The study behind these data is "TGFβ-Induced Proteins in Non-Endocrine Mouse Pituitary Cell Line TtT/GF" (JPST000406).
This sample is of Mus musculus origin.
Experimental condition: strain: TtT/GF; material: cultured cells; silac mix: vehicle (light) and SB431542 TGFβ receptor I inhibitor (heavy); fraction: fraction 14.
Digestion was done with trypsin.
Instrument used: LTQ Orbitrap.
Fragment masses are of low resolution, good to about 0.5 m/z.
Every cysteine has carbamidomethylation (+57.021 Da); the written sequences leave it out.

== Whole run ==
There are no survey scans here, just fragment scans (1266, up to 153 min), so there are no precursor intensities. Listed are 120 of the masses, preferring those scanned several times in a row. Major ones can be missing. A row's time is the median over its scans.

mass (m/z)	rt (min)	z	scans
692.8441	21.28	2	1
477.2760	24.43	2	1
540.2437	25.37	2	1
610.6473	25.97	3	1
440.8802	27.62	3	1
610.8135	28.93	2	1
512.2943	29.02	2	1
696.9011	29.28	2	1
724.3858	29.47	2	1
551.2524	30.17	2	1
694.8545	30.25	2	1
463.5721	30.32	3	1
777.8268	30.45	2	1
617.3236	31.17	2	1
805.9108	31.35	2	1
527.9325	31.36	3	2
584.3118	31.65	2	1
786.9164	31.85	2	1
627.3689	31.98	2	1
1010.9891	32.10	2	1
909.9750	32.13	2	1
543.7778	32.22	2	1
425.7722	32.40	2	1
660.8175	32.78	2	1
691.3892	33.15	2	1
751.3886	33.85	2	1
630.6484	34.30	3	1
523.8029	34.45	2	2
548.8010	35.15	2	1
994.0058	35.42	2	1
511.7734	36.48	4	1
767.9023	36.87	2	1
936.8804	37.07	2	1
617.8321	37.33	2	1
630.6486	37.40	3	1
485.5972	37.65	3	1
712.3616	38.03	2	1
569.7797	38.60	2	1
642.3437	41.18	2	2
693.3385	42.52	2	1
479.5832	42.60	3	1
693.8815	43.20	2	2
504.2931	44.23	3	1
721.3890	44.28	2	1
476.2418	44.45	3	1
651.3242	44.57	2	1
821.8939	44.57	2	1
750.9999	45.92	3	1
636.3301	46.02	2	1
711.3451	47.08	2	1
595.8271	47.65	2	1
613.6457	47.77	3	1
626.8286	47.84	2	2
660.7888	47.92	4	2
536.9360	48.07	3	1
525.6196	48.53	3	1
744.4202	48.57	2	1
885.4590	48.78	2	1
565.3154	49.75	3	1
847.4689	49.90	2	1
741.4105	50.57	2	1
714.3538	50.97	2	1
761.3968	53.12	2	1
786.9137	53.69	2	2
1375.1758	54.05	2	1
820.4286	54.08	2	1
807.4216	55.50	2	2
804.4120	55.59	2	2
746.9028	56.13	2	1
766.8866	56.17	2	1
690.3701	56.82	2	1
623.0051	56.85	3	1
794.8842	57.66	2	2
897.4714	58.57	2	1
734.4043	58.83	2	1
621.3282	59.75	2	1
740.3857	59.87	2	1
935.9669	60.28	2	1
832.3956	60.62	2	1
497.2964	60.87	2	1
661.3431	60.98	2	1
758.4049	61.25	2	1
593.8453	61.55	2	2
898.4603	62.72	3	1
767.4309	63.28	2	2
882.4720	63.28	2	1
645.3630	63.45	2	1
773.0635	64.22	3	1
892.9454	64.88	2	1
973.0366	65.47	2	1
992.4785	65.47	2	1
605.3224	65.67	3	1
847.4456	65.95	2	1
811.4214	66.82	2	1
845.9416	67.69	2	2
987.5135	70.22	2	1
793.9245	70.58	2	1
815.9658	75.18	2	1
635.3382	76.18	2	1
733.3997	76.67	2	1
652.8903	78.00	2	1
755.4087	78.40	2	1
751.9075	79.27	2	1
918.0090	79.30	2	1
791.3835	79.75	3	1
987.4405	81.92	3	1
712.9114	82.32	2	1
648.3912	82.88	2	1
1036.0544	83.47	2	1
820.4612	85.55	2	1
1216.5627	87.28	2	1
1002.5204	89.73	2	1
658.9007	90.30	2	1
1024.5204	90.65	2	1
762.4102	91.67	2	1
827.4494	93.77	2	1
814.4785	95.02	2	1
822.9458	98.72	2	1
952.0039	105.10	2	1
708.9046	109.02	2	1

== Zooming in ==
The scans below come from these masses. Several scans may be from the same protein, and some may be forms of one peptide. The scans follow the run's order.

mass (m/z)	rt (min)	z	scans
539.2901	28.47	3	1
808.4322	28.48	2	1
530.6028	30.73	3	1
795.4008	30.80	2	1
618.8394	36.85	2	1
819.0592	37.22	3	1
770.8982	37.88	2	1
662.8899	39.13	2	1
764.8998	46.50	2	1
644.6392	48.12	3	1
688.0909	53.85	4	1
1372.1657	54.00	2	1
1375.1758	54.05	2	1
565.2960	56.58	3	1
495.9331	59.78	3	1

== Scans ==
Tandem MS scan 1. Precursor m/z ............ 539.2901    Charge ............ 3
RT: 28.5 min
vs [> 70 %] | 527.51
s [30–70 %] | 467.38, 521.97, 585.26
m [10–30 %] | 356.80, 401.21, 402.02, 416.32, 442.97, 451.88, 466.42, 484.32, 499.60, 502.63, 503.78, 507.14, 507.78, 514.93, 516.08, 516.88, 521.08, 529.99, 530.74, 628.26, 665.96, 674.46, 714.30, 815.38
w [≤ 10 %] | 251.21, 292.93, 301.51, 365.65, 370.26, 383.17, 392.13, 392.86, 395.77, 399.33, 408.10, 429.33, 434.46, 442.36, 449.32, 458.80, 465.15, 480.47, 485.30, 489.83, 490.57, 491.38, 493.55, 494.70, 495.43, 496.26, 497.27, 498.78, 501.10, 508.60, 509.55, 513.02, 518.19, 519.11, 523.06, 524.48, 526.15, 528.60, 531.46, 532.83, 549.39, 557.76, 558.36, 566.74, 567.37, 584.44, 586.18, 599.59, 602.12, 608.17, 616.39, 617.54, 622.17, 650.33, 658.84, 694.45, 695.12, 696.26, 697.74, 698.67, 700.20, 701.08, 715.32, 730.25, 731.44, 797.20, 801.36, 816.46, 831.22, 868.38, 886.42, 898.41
Marked peaks: 383.17 is y3 +TTR(+6) | 484.32 is y4 +T | 585.26 is y5 +T | 714.30 is y6 +E | 815.38 is y7 +T | 886.42 is y8 +A | 365.65 is b6++ | 801.36 is b7 +A | 401.21 is b7++ | 451.88 is b8++ +T | 516.08 is b9++ +E | 566.74 is b10++ +T | 485.30 is y4 iso1 | 586.18 is y5 iso1 | 715.32 is y6 iso1 | 816.46 is y7 iso1
Putative peptide: HIHITQATETTTTR(+6), 99%
Source protein: Clathrin interactor 1 (Clint1, Q99KN9)

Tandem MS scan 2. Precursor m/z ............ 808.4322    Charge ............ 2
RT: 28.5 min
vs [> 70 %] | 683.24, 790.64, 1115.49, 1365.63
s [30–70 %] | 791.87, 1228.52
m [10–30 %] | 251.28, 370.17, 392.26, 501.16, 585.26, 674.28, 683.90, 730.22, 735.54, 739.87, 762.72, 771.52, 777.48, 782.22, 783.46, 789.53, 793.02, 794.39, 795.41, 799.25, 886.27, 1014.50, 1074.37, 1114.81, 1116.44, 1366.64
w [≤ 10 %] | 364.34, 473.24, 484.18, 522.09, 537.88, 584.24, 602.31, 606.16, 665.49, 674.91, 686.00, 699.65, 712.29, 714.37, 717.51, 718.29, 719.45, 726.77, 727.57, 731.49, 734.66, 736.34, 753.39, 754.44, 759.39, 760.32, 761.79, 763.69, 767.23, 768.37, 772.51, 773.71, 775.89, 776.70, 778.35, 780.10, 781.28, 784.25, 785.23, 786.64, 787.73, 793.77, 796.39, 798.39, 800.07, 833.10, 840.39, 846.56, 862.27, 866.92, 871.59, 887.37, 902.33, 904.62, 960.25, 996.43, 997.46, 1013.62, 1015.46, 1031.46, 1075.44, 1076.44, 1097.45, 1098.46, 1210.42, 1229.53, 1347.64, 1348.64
The same neutral mass as scan 1, at another charge and at about the same time. Recurring here: that scan's y4, y5, y6 and y8.
Marked peaks: 484.18 is y4 | 585.26 is y5 +T | 714.37 is y6 +E | 886.27 is y8 +AT | 1014.50 is y9 +Q | 1115.49 is y10 +T | 1228.52 is y11 +I | 1365.63 is y12 +H | 683.24 is y12++ | 739.87 is y13++ +I | 501.16 is b4 | 602.31 is b5 +T | 730.22 is b6 +Q | 902.33 is b8 +AT | 1031.46 is b9 +E | 798.39 is y7-NH3 | 996.43 is y9-H2O | 997.46 is y9-NH3 | 1097.45 is y10-H2O | 1347.64 is y12-H2O | 674.28 is y12-H2O++ | 370.17 is b3-H2O | 584.24 is b5-H2O | 712.29 is b6-H2O | 783.46 is b7-H2O | 473.24 is a4 | 799.25 is prec-H2O++ | 887.37 is y8 iso1 | 1015.46 is y9 iso1 | 1116.44 is y10 iso1 | 1229.53 is y11 iso1 | 1366.64 is y12 iso1
Putative peptide: HIHITQATETTTTR(+6), 99%
Source protein: Clathrin interactor 1 (Clint1, Q99KN9)

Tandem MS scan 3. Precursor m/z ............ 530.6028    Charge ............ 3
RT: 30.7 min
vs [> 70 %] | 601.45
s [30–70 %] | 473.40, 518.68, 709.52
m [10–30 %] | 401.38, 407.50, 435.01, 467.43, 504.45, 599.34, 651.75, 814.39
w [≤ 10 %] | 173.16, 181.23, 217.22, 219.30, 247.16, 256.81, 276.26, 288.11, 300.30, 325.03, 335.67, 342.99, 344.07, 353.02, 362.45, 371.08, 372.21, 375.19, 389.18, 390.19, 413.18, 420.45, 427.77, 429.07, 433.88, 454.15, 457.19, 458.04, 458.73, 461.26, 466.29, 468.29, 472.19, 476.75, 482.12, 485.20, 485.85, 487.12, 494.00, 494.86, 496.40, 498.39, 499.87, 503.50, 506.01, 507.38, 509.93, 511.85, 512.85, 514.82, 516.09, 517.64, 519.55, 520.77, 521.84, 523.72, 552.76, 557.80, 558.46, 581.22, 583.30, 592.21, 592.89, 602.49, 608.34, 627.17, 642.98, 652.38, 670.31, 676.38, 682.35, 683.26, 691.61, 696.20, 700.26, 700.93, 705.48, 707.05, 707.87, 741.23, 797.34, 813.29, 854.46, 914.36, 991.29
Marked peaks: 375.19 is y3 +GHR(+6) | 670.31 is y6 +ASH | 427.77 is y8++ +LA | 601.45 is y11++ +PLH | 401.38 is y11+++ | 651.75 is y12++ +T | 435.01 is y12+++ | 709.52 is y13++ +D | 473.40 is y13+++ | 511.85 is y14+++ +D | 173.16 is b2 +GD | 288.11 is b3 +D | 389.18 is b4 +T | 705.48 is b14++ | 467.43 is y13-H2O+++ | 371.08 is b4-H2O or y7++ | 496.40 is y9++ or b10++ | 599.34 is y5 or b6 | 390.19 is b4 iso1
Putative peptide: GDDTPLHLAASHGHR(+6), 99%
Source protein: Scaffold protein ILK (Ilk, O55222)

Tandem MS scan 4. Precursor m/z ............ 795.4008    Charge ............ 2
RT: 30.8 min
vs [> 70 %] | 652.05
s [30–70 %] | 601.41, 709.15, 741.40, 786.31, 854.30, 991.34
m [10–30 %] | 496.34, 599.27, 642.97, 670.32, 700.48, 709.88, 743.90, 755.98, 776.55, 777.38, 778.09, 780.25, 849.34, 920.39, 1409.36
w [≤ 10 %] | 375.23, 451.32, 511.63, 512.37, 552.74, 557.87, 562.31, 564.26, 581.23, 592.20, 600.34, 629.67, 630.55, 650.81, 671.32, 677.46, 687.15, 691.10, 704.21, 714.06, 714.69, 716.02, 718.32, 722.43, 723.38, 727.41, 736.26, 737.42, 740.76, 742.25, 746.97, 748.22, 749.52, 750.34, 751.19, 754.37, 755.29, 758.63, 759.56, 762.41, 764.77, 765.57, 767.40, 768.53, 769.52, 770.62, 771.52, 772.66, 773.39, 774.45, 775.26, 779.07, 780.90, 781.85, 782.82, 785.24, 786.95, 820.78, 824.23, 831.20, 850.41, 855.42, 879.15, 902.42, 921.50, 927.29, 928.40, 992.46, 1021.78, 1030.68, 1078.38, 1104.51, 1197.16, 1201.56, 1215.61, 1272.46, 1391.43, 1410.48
Same neutral mass as scan 3, at another charge and at about the same time. Recurring here: scan 3's y3, y6, y11++, y12++ and y13++.
Marked peaks: 375.23 is y3 +GHR(+6) | 512.37 is y4 +H | 670.32 is y6 +AS | 741.40 is y7 +A | 854.30 is y8 +L | 1104.51 is y10 +LH | 1201.56 is y11 +P | 601.41 is y11++ | 652.05 is y12++ +T | 709.15 is y13++ +D | 736.26 is b7 | 849.34 is b8 +L | 920.39 is b9 +A | 1078.38 is b11 +AS | 1215.61 is b12 +H | 1272.46 is b13 +G | 1409.36 is b14 +H | 723.38 is y7-H2O | 642.97 is y12-H2O++ | 700.48 is y13-H2O++ | 718.32 is b7-H2O | 902.42 is b9-H2O | 496.34 is y9++ or b10++ | 599.27 is y5 or b6 | 991.34 is y9 or b10 | 786.31 is prec-H2O++ | 671.32 is y6 iso1 | 737.42 is b7 iso1 | 742.25 is y7 iso1 | 850.41 is b8 iso1 | 855.42 is y8 iso1 | 921.50 is b9 iso1 | 1410.48 is b14 iso1
Putative peptide: GDDTPLHLAASHGHR(+6), 99%
Source protein: Scaffold protein ILK (Ilk, O55222)

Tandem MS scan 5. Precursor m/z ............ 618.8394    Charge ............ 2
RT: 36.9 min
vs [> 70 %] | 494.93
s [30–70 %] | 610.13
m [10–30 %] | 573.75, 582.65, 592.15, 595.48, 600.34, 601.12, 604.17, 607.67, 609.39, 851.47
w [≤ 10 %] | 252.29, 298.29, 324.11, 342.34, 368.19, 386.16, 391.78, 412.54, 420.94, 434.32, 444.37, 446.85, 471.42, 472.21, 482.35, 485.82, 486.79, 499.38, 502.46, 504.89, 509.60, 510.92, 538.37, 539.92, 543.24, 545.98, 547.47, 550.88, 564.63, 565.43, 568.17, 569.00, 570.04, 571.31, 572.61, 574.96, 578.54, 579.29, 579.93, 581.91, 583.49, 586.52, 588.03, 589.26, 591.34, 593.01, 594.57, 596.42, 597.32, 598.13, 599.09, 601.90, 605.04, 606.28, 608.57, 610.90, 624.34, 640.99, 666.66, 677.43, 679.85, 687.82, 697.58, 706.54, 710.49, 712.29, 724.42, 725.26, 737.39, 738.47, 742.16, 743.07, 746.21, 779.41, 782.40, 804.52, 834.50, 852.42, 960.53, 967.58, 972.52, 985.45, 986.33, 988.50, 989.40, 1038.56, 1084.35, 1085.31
Marked peaks: 252.29 is y2 +VK(+6) | 737.39 is y7 | 851.47 is y8 +N | 988.50 is y9 +H | 494.93 is y9++ | 386.16 is b3 +TFH | 985.45 is b9 | 606.28 is y6-H2O | 368.19 is b3-H2O | 724.42 is b6-H2O | 782.40 is b7-NH3 | 610.13 is prec-H2O++ | 738.47 is y7 iso1 | 852.42 is y8 iso1 | 989.40 is y9 iso1
Putative peptide: TFHNLEGSVVK(+6), 99%
Source protein: Endoplasmic reticulum metallopeptidase 1 (Ermp1, Q3UVK0)

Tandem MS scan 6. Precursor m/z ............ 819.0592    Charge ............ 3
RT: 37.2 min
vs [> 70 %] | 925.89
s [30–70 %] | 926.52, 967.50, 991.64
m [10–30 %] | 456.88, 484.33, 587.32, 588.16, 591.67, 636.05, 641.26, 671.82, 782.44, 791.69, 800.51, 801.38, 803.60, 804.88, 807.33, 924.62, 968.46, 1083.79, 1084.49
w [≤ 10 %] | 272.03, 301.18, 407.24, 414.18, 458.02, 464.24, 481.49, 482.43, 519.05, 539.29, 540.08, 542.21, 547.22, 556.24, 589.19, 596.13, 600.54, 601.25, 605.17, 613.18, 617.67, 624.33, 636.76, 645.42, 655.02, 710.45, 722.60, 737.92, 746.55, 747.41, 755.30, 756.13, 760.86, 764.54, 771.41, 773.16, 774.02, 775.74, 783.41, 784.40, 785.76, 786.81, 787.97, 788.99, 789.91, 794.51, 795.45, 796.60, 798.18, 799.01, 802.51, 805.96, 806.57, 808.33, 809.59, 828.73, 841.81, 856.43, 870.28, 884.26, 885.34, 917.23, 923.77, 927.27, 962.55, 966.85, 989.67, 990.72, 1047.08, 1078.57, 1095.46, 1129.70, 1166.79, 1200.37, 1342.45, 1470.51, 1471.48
Marked peaks: 407.24 is y3 +PER(+6) | 464.24 is y4 +G | 601.25 is y5 +H | 967.50 is y9 | 484.33 is y9++ | 1095.46 is y10 +Q | 655.02 is y13++ +AAA | 791.69 is y16++ +ATT | 925.89 is y19++ +PAT | 991.64 is y20++ +M | 1083.79 is y22++ +GQ | 605.17 is b5 | 782.44 is y16-H2O++ | 272.03 is b2-NH3 | 587.32 is b5-H2O | 588.16 is b5-NH3 | 671.82 is b14-H2O++ | 589.19 is b5-NH3 iso1 | 968.46 is y9 iso1
Putative peptide: QCGQMPATATTAAAQPPTAHGPER(+6), 99%
Source protein: BAG family molecular chaperone regulator 3 (Bag3, Q9JLV1)

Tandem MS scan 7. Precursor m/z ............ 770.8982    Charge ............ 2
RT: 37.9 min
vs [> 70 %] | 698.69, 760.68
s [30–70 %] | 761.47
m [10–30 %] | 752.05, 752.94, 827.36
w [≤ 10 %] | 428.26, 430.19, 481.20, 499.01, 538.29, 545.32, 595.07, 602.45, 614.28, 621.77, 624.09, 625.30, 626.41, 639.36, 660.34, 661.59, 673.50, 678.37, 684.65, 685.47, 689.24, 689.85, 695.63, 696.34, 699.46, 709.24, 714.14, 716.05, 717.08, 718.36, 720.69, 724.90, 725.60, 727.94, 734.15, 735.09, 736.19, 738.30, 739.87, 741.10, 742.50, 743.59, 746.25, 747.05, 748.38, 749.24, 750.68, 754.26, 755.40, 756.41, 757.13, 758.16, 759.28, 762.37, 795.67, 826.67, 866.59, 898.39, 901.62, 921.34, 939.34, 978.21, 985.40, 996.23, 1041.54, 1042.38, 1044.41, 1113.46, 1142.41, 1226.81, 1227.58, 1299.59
Marked peaks: 545.32 is y5 | 602.45 is y6 +G | 827.36 is y9 +GPA | 898.39 is y10 +A | 985.40 is y11 +S | 1042.38 is y12 +G | 1113.46 is y13 +A | 698.69 is y16++ +PGE | 714.14 is b9 | 939.34 is b12 +GPA | 996.23 is b13 +G | 481.20 is b6-H2O | 625.30 is b8-H2O | 921.34 is b12-H2O | 978.21 is b13-H2O
Putative peptide: GSPGEAGSAGPAGPPGLR(+6), 99%
Source protein: Collagen alpha-2(I) chain (Col1a2, Q01149)

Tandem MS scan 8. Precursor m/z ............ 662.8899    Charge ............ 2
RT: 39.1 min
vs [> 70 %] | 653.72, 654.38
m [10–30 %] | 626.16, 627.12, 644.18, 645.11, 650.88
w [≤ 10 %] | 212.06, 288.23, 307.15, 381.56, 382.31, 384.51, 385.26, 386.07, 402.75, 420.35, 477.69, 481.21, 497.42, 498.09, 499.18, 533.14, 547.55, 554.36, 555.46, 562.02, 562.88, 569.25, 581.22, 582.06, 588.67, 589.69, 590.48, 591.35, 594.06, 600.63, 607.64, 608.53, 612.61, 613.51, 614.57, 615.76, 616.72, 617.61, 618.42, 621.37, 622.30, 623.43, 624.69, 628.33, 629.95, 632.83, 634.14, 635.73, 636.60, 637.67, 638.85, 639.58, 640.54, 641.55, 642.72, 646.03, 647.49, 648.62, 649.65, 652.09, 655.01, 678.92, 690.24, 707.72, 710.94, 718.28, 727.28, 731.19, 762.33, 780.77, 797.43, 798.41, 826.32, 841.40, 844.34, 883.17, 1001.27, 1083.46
Marked peaks: 590.48 is y6 | 481.21 is b4-H2O | 653.72 is prec-H2O++ | 591.35 is y6 iso1
Putative peptide: QLEQVHAVIGPK(+6), 45%
Source protein: Protein prune homolog 2 (Prune2, Q52KR3), if the peptide is right

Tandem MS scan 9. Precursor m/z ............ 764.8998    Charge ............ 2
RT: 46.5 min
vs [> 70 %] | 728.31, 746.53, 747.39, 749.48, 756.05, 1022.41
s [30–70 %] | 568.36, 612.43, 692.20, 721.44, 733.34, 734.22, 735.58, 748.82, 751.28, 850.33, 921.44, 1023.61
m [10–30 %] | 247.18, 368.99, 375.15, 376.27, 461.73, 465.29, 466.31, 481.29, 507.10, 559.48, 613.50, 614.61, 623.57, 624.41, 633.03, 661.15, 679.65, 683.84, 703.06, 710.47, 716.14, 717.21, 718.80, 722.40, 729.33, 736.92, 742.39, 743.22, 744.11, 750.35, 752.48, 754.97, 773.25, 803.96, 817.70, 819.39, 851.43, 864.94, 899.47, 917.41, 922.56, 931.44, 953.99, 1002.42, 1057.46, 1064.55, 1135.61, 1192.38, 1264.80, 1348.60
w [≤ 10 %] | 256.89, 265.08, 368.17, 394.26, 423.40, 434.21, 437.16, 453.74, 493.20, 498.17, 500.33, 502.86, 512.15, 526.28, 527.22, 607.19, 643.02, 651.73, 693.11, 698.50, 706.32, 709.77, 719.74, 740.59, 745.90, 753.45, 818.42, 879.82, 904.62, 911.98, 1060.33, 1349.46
Marked peaks: 465.29 is y4 | 612.43 is y5 +F | 749.48 is y6 +H | 375.15 is y6++ | 850.33 is y7 +T | 921.44 is y8 +A | 1022.41 is y9 +T | 1135.61 is y10 +I | 568.36 is y10++ | 1264.80 is y11 +E | 633.03 is y11++ | 265.08 is b2 +YT | 394.26 is b3 +E | 507.10 is b4 +I | 917.41 is b8 | 1064.55 is b9 +F | 1192.38 is b10 +Q | 1348.60 is b12 +GV | 904.62 is y8-NH3 | 502.86 is y9-H2O++ | 247.18 is b2-H2O | 899.47 is b8-H2O | 756.05 is prec-H2O++ | 613.50 is y5 iso1 | 750.35 is y6 iso1 | 851.43 is y7 iso1 | 922.56 is y8 iso1 | 1023.61 is y9 iso1 | 1349.46 is b12 iso1
Putative peptide: YTEITATHFQGVR(+6), 99%
Source protein: Glycogen debranching enzyme (Agl, F8VPN4)

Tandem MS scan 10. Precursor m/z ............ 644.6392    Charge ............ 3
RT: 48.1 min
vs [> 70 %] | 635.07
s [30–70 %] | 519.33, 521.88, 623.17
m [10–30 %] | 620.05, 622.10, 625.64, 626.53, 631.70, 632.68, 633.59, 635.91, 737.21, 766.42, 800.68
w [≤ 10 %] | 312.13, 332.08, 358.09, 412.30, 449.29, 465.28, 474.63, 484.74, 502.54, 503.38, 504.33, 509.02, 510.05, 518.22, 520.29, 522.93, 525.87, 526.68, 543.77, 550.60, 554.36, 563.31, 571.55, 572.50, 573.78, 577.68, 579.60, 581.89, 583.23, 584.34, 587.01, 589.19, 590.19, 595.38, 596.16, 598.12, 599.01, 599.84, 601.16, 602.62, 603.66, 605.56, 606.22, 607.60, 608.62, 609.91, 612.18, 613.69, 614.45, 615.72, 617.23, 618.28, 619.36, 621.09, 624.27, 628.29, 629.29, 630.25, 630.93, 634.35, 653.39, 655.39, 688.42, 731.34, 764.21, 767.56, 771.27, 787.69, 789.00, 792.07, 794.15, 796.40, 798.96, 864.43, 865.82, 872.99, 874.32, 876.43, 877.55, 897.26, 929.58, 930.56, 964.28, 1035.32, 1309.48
Marked peaks: 623.17 is y5 | 312.13 is y5++ | 625.64 is y15+++ | 358.09 is b3 +GYH | 620.05 is b10++ | 1309.48 is b11 +A | 737.21 is b12++ +Y | 624.27 is y5 iso1
Putative peptide: GYHYDMTIQEAYTLAR, 30%
Source protein: Proteasome subunit beta type-11 (Psmb11, Q8BG41), if the peptide is right

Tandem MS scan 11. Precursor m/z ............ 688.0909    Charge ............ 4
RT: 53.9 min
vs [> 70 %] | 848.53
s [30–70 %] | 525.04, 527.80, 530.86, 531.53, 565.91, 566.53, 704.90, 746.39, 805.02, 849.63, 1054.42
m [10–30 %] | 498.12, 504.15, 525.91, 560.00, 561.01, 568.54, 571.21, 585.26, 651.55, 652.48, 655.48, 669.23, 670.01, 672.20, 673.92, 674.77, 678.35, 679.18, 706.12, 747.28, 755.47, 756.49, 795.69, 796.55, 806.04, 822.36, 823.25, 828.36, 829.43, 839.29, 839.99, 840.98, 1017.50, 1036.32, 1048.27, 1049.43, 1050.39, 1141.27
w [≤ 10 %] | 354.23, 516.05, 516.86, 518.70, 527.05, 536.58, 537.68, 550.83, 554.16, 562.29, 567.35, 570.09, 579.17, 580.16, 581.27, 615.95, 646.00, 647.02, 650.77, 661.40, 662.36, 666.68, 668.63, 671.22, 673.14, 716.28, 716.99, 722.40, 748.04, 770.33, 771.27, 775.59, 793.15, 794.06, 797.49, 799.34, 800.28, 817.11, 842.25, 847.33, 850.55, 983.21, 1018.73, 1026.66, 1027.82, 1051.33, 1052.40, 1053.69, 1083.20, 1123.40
Marked peaks: 354.23 is y4 | 585.26 is y6 +CA | 1054.42 is y11 | 527.80 is y11++ | 828.36 is y17++ | 655.48 is b12++ | 704.90 is b13++ +V | 755.47 is b14++ +T | 805.02 is b15++ +V | 848.53 is b16++ +S | 565.91 is b16+++ | 983.21 is b19++ +PDG | 1026.66 is b20++ +S | 1083.20 is b21++ +L | 746.39 is b14-H2O++
Putative peptide: TNHIGHTGYLNTVTVSPDGSLCASGGK(+6), 99%
Source protein: Small ribosomal subunit protein RACK1 (Rack1, P68040)

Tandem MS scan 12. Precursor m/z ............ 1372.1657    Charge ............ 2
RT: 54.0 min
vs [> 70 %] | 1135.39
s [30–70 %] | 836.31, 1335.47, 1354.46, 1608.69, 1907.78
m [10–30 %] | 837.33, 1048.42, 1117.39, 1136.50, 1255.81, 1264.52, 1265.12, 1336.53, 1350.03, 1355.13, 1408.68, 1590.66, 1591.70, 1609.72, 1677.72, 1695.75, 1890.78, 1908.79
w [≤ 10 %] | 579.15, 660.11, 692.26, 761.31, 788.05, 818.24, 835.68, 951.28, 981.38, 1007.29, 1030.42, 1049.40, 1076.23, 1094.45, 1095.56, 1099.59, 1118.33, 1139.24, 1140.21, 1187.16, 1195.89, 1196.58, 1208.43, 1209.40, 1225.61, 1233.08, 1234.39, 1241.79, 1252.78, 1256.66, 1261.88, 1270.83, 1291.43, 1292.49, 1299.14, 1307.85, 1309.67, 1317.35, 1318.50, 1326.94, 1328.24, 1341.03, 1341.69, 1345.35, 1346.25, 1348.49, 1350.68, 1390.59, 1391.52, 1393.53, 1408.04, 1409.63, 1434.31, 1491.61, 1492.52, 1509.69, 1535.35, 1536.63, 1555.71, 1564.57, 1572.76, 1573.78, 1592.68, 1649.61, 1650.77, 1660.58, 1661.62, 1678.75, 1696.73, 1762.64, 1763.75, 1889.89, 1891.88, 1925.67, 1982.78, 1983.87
Marked peaks: 579.15 is y6 | 692.26 is y7 +L | 836.31 is y9 +GS | 951.28 is y10 +D | 1048.42 is y11 +P | 1135.39 is y12 +S | 1234.39 is y13 +V | 1335.47 is y14 +T | 1649.61 is y17 +NTV | 1982.78 is y20 +GYL | 1264.52 is y25++ | 761.31 is b7 | 981.38 is b9 +GY | 1094.45 is b10 +L | 1208.43 is b11 +N | 1309.67 is b12 +T | 1408.68 is b13 +V | 1509.69 is b14 +T | 1608.69 is b15 +V | 1695.75 is b16 +S | 1907.78 is b18 +PD | 1299.14 is b26++ | 1030.42 is y11-H2O | 1117.39 is y12-H2O | 1318.50 is y14-NH3 | 1291.43 is b12-H2O | 1390.59 is b13-H2O | 1491.61 is b14-H2O | 1590.66 is b15-H2O | 1677.72 is b16-H2O | 1889.89 is b18-H2O | 1890.78 is b18-NH3 | 837.33 is y9 iso1 | 1049.40 is y11 iso1 | 1095.56 is b10 iso1 | 1136.50 is y12 iso1 | 1209.40 is b11 iso1 | 1336.53 is y14 iso1 | 1409.63 is b13 iso1 | 1609.72 is b15 iso1 | 1650.77 is y17 iso1 | 1696.73 is b16 iso1 | 1891.88 is b18-NH3 iso1 | 1983.87 is y20 iso1
Putative peptide: TNHIGHTGYLNTVTVSPDGSLCASGGK, 99%
Source protein: Small ribosomal subunit protein RACK1 (Rack1, P68040)

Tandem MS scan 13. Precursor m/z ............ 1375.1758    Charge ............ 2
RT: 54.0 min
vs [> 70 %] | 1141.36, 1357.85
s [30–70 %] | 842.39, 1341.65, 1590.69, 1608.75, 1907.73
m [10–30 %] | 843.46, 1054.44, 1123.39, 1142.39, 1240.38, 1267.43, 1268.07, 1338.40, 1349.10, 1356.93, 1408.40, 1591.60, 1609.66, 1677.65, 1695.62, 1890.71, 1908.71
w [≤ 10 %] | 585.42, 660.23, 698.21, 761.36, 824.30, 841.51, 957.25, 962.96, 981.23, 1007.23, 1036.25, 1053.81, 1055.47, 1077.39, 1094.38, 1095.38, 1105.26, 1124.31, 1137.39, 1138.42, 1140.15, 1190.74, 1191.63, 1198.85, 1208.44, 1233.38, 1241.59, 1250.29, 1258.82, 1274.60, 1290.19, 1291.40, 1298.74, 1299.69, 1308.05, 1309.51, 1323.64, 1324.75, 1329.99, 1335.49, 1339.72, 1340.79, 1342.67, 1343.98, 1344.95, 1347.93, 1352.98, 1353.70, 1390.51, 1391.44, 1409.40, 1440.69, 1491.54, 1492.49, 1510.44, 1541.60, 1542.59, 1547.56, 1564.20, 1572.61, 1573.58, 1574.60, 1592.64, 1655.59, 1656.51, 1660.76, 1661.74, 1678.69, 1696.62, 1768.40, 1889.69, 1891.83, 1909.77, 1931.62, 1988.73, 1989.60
Relative to scan 12, the neutral mass is about 6.02 Da heavier. Shared peaks include scan 12's b9, b10, b11, b12, b13, b15, b16 and b18. Moved by the same mass: that scan's y7 to 698.21, y9 to 842.39, y10 to 957.25, y11 to 1054.44, y12 to 1141.36.
Marked peaks: 698.21 is y7 | 842.39 is y9 +GS | 957.25 is y10 +D | 1054.44 is y11 +P | 1141.36 is y12 +S | 1240.38 is y13 +V | 1341.65 is y14 +T | 1440.69 is y15 +V | 1541.60 is y16 +T | 1655.59 is y17 +N | 1988.73 is y20 +GYL | 1267.43 is y25++ | 660.23 is b6 | 761.36 is b7 +T | 981.23 is b9 +GY | 1094.38 is b10 +L | 1208.44 is b11 +N | 1309.51 is b12 +T | 1408.40 is b13 +V | 1608.75 is b15 +TV | 1695.62 is b16 +S | 1907.73 is b18 +PD | 824.30 is y9-H2O | 1123.39 is y12-H2O | 1077.39 is b10-NH3 | 1291.40 is b12-H2O | 1390.51 is b13-H2O | 1491.54 is b14-H2O | 1590.69 is b15-H2O | 1677.65 is b16-H2O | 1889.69 is b18-H2O | 1890.71 is b18-NH3 | 843.46 is y9 iso1 | 1055.47 is y11 iso1 | 1095.38 is b10 iso1 | 1142.39 is y12 iso1 | 1342.67 is y14 iso1 | 1409.40 is b13 iso1 | 1542.59 is y16 iso1 | 1609.66 is b15 iso1 | 1656.51 is y17 iso1 | 1696.62 is b16 iso1 | 1891.83 is b18-NH3 iso1 | 1908.71 is b18 iso1 | 1989.60 is y20 iso1
Putative peptide: TNHIGHTGYLNTVTVSPDGSLCASGGK(+6), 99%
Source protein: Small ribosomal subunit protein RACK1 (Rack1, P68040)

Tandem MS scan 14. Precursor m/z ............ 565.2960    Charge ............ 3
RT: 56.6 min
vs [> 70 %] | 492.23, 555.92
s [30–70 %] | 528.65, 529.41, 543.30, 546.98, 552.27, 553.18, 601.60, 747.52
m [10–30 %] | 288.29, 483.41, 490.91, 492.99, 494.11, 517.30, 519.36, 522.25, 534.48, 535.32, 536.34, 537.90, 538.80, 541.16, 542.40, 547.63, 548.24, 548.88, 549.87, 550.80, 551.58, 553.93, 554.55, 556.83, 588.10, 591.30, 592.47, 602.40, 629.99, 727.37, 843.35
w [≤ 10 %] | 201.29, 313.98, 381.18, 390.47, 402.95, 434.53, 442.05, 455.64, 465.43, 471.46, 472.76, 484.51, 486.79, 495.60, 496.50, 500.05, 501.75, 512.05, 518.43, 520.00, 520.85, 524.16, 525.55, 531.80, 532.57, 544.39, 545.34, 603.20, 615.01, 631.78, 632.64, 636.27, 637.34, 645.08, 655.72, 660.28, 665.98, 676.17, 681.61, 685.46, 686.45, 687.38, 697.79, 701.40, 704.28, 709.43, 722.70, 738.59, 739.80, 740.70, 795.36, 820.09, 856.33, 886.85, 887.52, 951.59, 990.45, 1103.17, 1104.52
Marked peaks: 492.23 is y5 | 591.30 is y6 +V | 704.28 is y7 +L | 697.79 is y12++ | 747.52 is y13++ +V | 701.40 is b6 | 990.45 is b8 +CE | 552.27 is b9++ +L | 601.60 is b10++ +V | 843.35 is b7-H2O | 486.79 is b8-H2O++ | 543.30 is b9-H2O++
Putative peptide: SLVTHYCELVGANPK(+6), 99%
Source protein: N-terminal kinase-like protein (Scyl1, Q9EQC5)

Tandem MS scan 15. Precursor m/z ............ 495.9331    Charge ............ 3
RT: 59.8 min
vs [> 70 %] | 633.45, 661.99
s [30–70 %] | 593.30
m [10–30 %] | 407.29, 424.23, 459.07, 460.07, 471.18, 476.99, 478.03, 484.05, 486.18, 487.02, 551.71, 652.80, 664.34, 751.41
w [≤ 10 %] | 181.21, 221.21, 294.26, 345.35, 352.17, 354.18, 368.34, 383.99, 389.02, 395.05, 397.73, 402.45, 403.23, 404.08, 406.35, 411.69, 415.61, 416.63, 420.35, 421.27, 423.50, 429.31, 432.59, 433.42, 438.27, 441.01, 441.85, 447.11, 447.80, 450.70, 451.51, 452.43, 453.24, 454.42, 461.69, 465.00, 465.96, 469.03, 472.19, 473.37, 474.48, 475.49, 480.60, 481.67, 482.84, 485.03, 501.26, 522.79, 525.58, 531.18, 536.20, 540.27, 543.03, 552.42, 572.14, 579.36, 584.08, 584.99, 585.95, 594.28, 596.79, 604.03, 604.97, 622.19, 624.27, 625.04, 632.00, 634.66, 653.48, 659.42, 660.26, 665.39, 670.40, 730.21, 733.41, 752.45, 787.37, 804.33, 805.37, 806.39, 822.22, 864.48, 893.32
Marked peaks: 294.26 is y2 +LR(+6) | 407.29 is y3 +L | 536.20 is y4 +E | 593.30 is y5 +G | 664.34 is y6 +A | 751.41 is y7 +S | 864.48 is y8 +L | 551.71 is y10++ +TH | 633.45 is y11++ +Y | 661.99 is y12++ +G | 622.19 is b5 | 893.32 is b8 +LSA | 624.27 is y11-H2O++ | 424.23 is y8-NH3++ or y8-H2O++ | 594.28 is y5 iso1 | 665.39 is y6 iso1 | 752.45 is y7 iso1
Putative peptide: YGYTHLSAGELLR(+6), 99%
Source protein: UMP-CMP kinase (Cmpk1, Q9DBP5)

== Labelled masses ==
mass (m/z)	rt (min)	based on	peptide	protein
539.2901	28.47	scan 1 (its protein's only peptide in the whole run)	HIHITQATETTTTR(+6)	Clint1 (rests on one peptide)
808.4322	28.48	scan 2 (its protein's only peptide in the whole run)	HIHITQATETTTTR(+6)	Clint1 (rests on one peptide)
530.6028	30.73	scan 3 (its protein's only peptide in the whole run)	GDDTPLHLAASHGHR(+6)	Ilk (rests on one peptide)
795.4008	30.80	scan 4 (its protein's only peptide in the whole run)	GDDTPLHLAASHGHR(+6)	Ilk (rests on one peptide)
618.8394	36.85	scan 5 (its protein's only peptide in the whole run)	TFHNLEGSVVK(+6)	Ermp1 (rests on one peptide)
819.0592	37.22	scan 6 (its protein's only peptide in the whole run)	QCGQMPATATTAAAQPPTAHGPER(+6)	Bag3 (rests on one peptide)
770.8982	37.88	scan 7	GSPGEAGSAGPAGPPGLR(+6)	Col1a2
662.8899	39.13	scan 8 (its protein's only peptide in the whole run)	QLEQVHAVIGPK(+6) (only a guess)	Prune2, if the peptide is right (rests on one peptide)
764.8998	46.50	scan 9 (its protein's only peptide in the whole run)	YTEITATHFQGVR(+6)	Agl (rests on one peptide)
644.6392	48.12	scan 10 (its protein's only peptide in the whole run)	GYHYDMTIQEAYTLAR (only a guess)	Psmb11, if the peptide is right (rests on one peptide)
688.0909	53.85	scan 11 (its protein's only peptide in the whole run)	TNHIGHTGYLNTVTVSPDGSLCASGGK(+6)	Rack1 (rests on one peptide)
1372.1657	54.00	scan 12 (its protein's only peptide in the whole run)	TNHIGHTGYLNTVTVSPDGSLCASGGK	Rack1 (rests on one peptide)
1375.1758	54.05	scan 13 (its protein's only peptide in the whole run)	TNHIGHTGYLNTVTVSPDGSLCASGGK(+6)	Rack1 (rests on one peptide)
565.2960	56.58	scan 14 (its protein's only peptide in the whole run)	SLVTHYCELVGANPK(+6)	Scyl1 (rests on one peptide)
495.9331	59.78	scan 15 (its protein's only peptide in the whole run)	YGYTHLSAGELLR(+6)	Cmpk1 (rests on one peptide)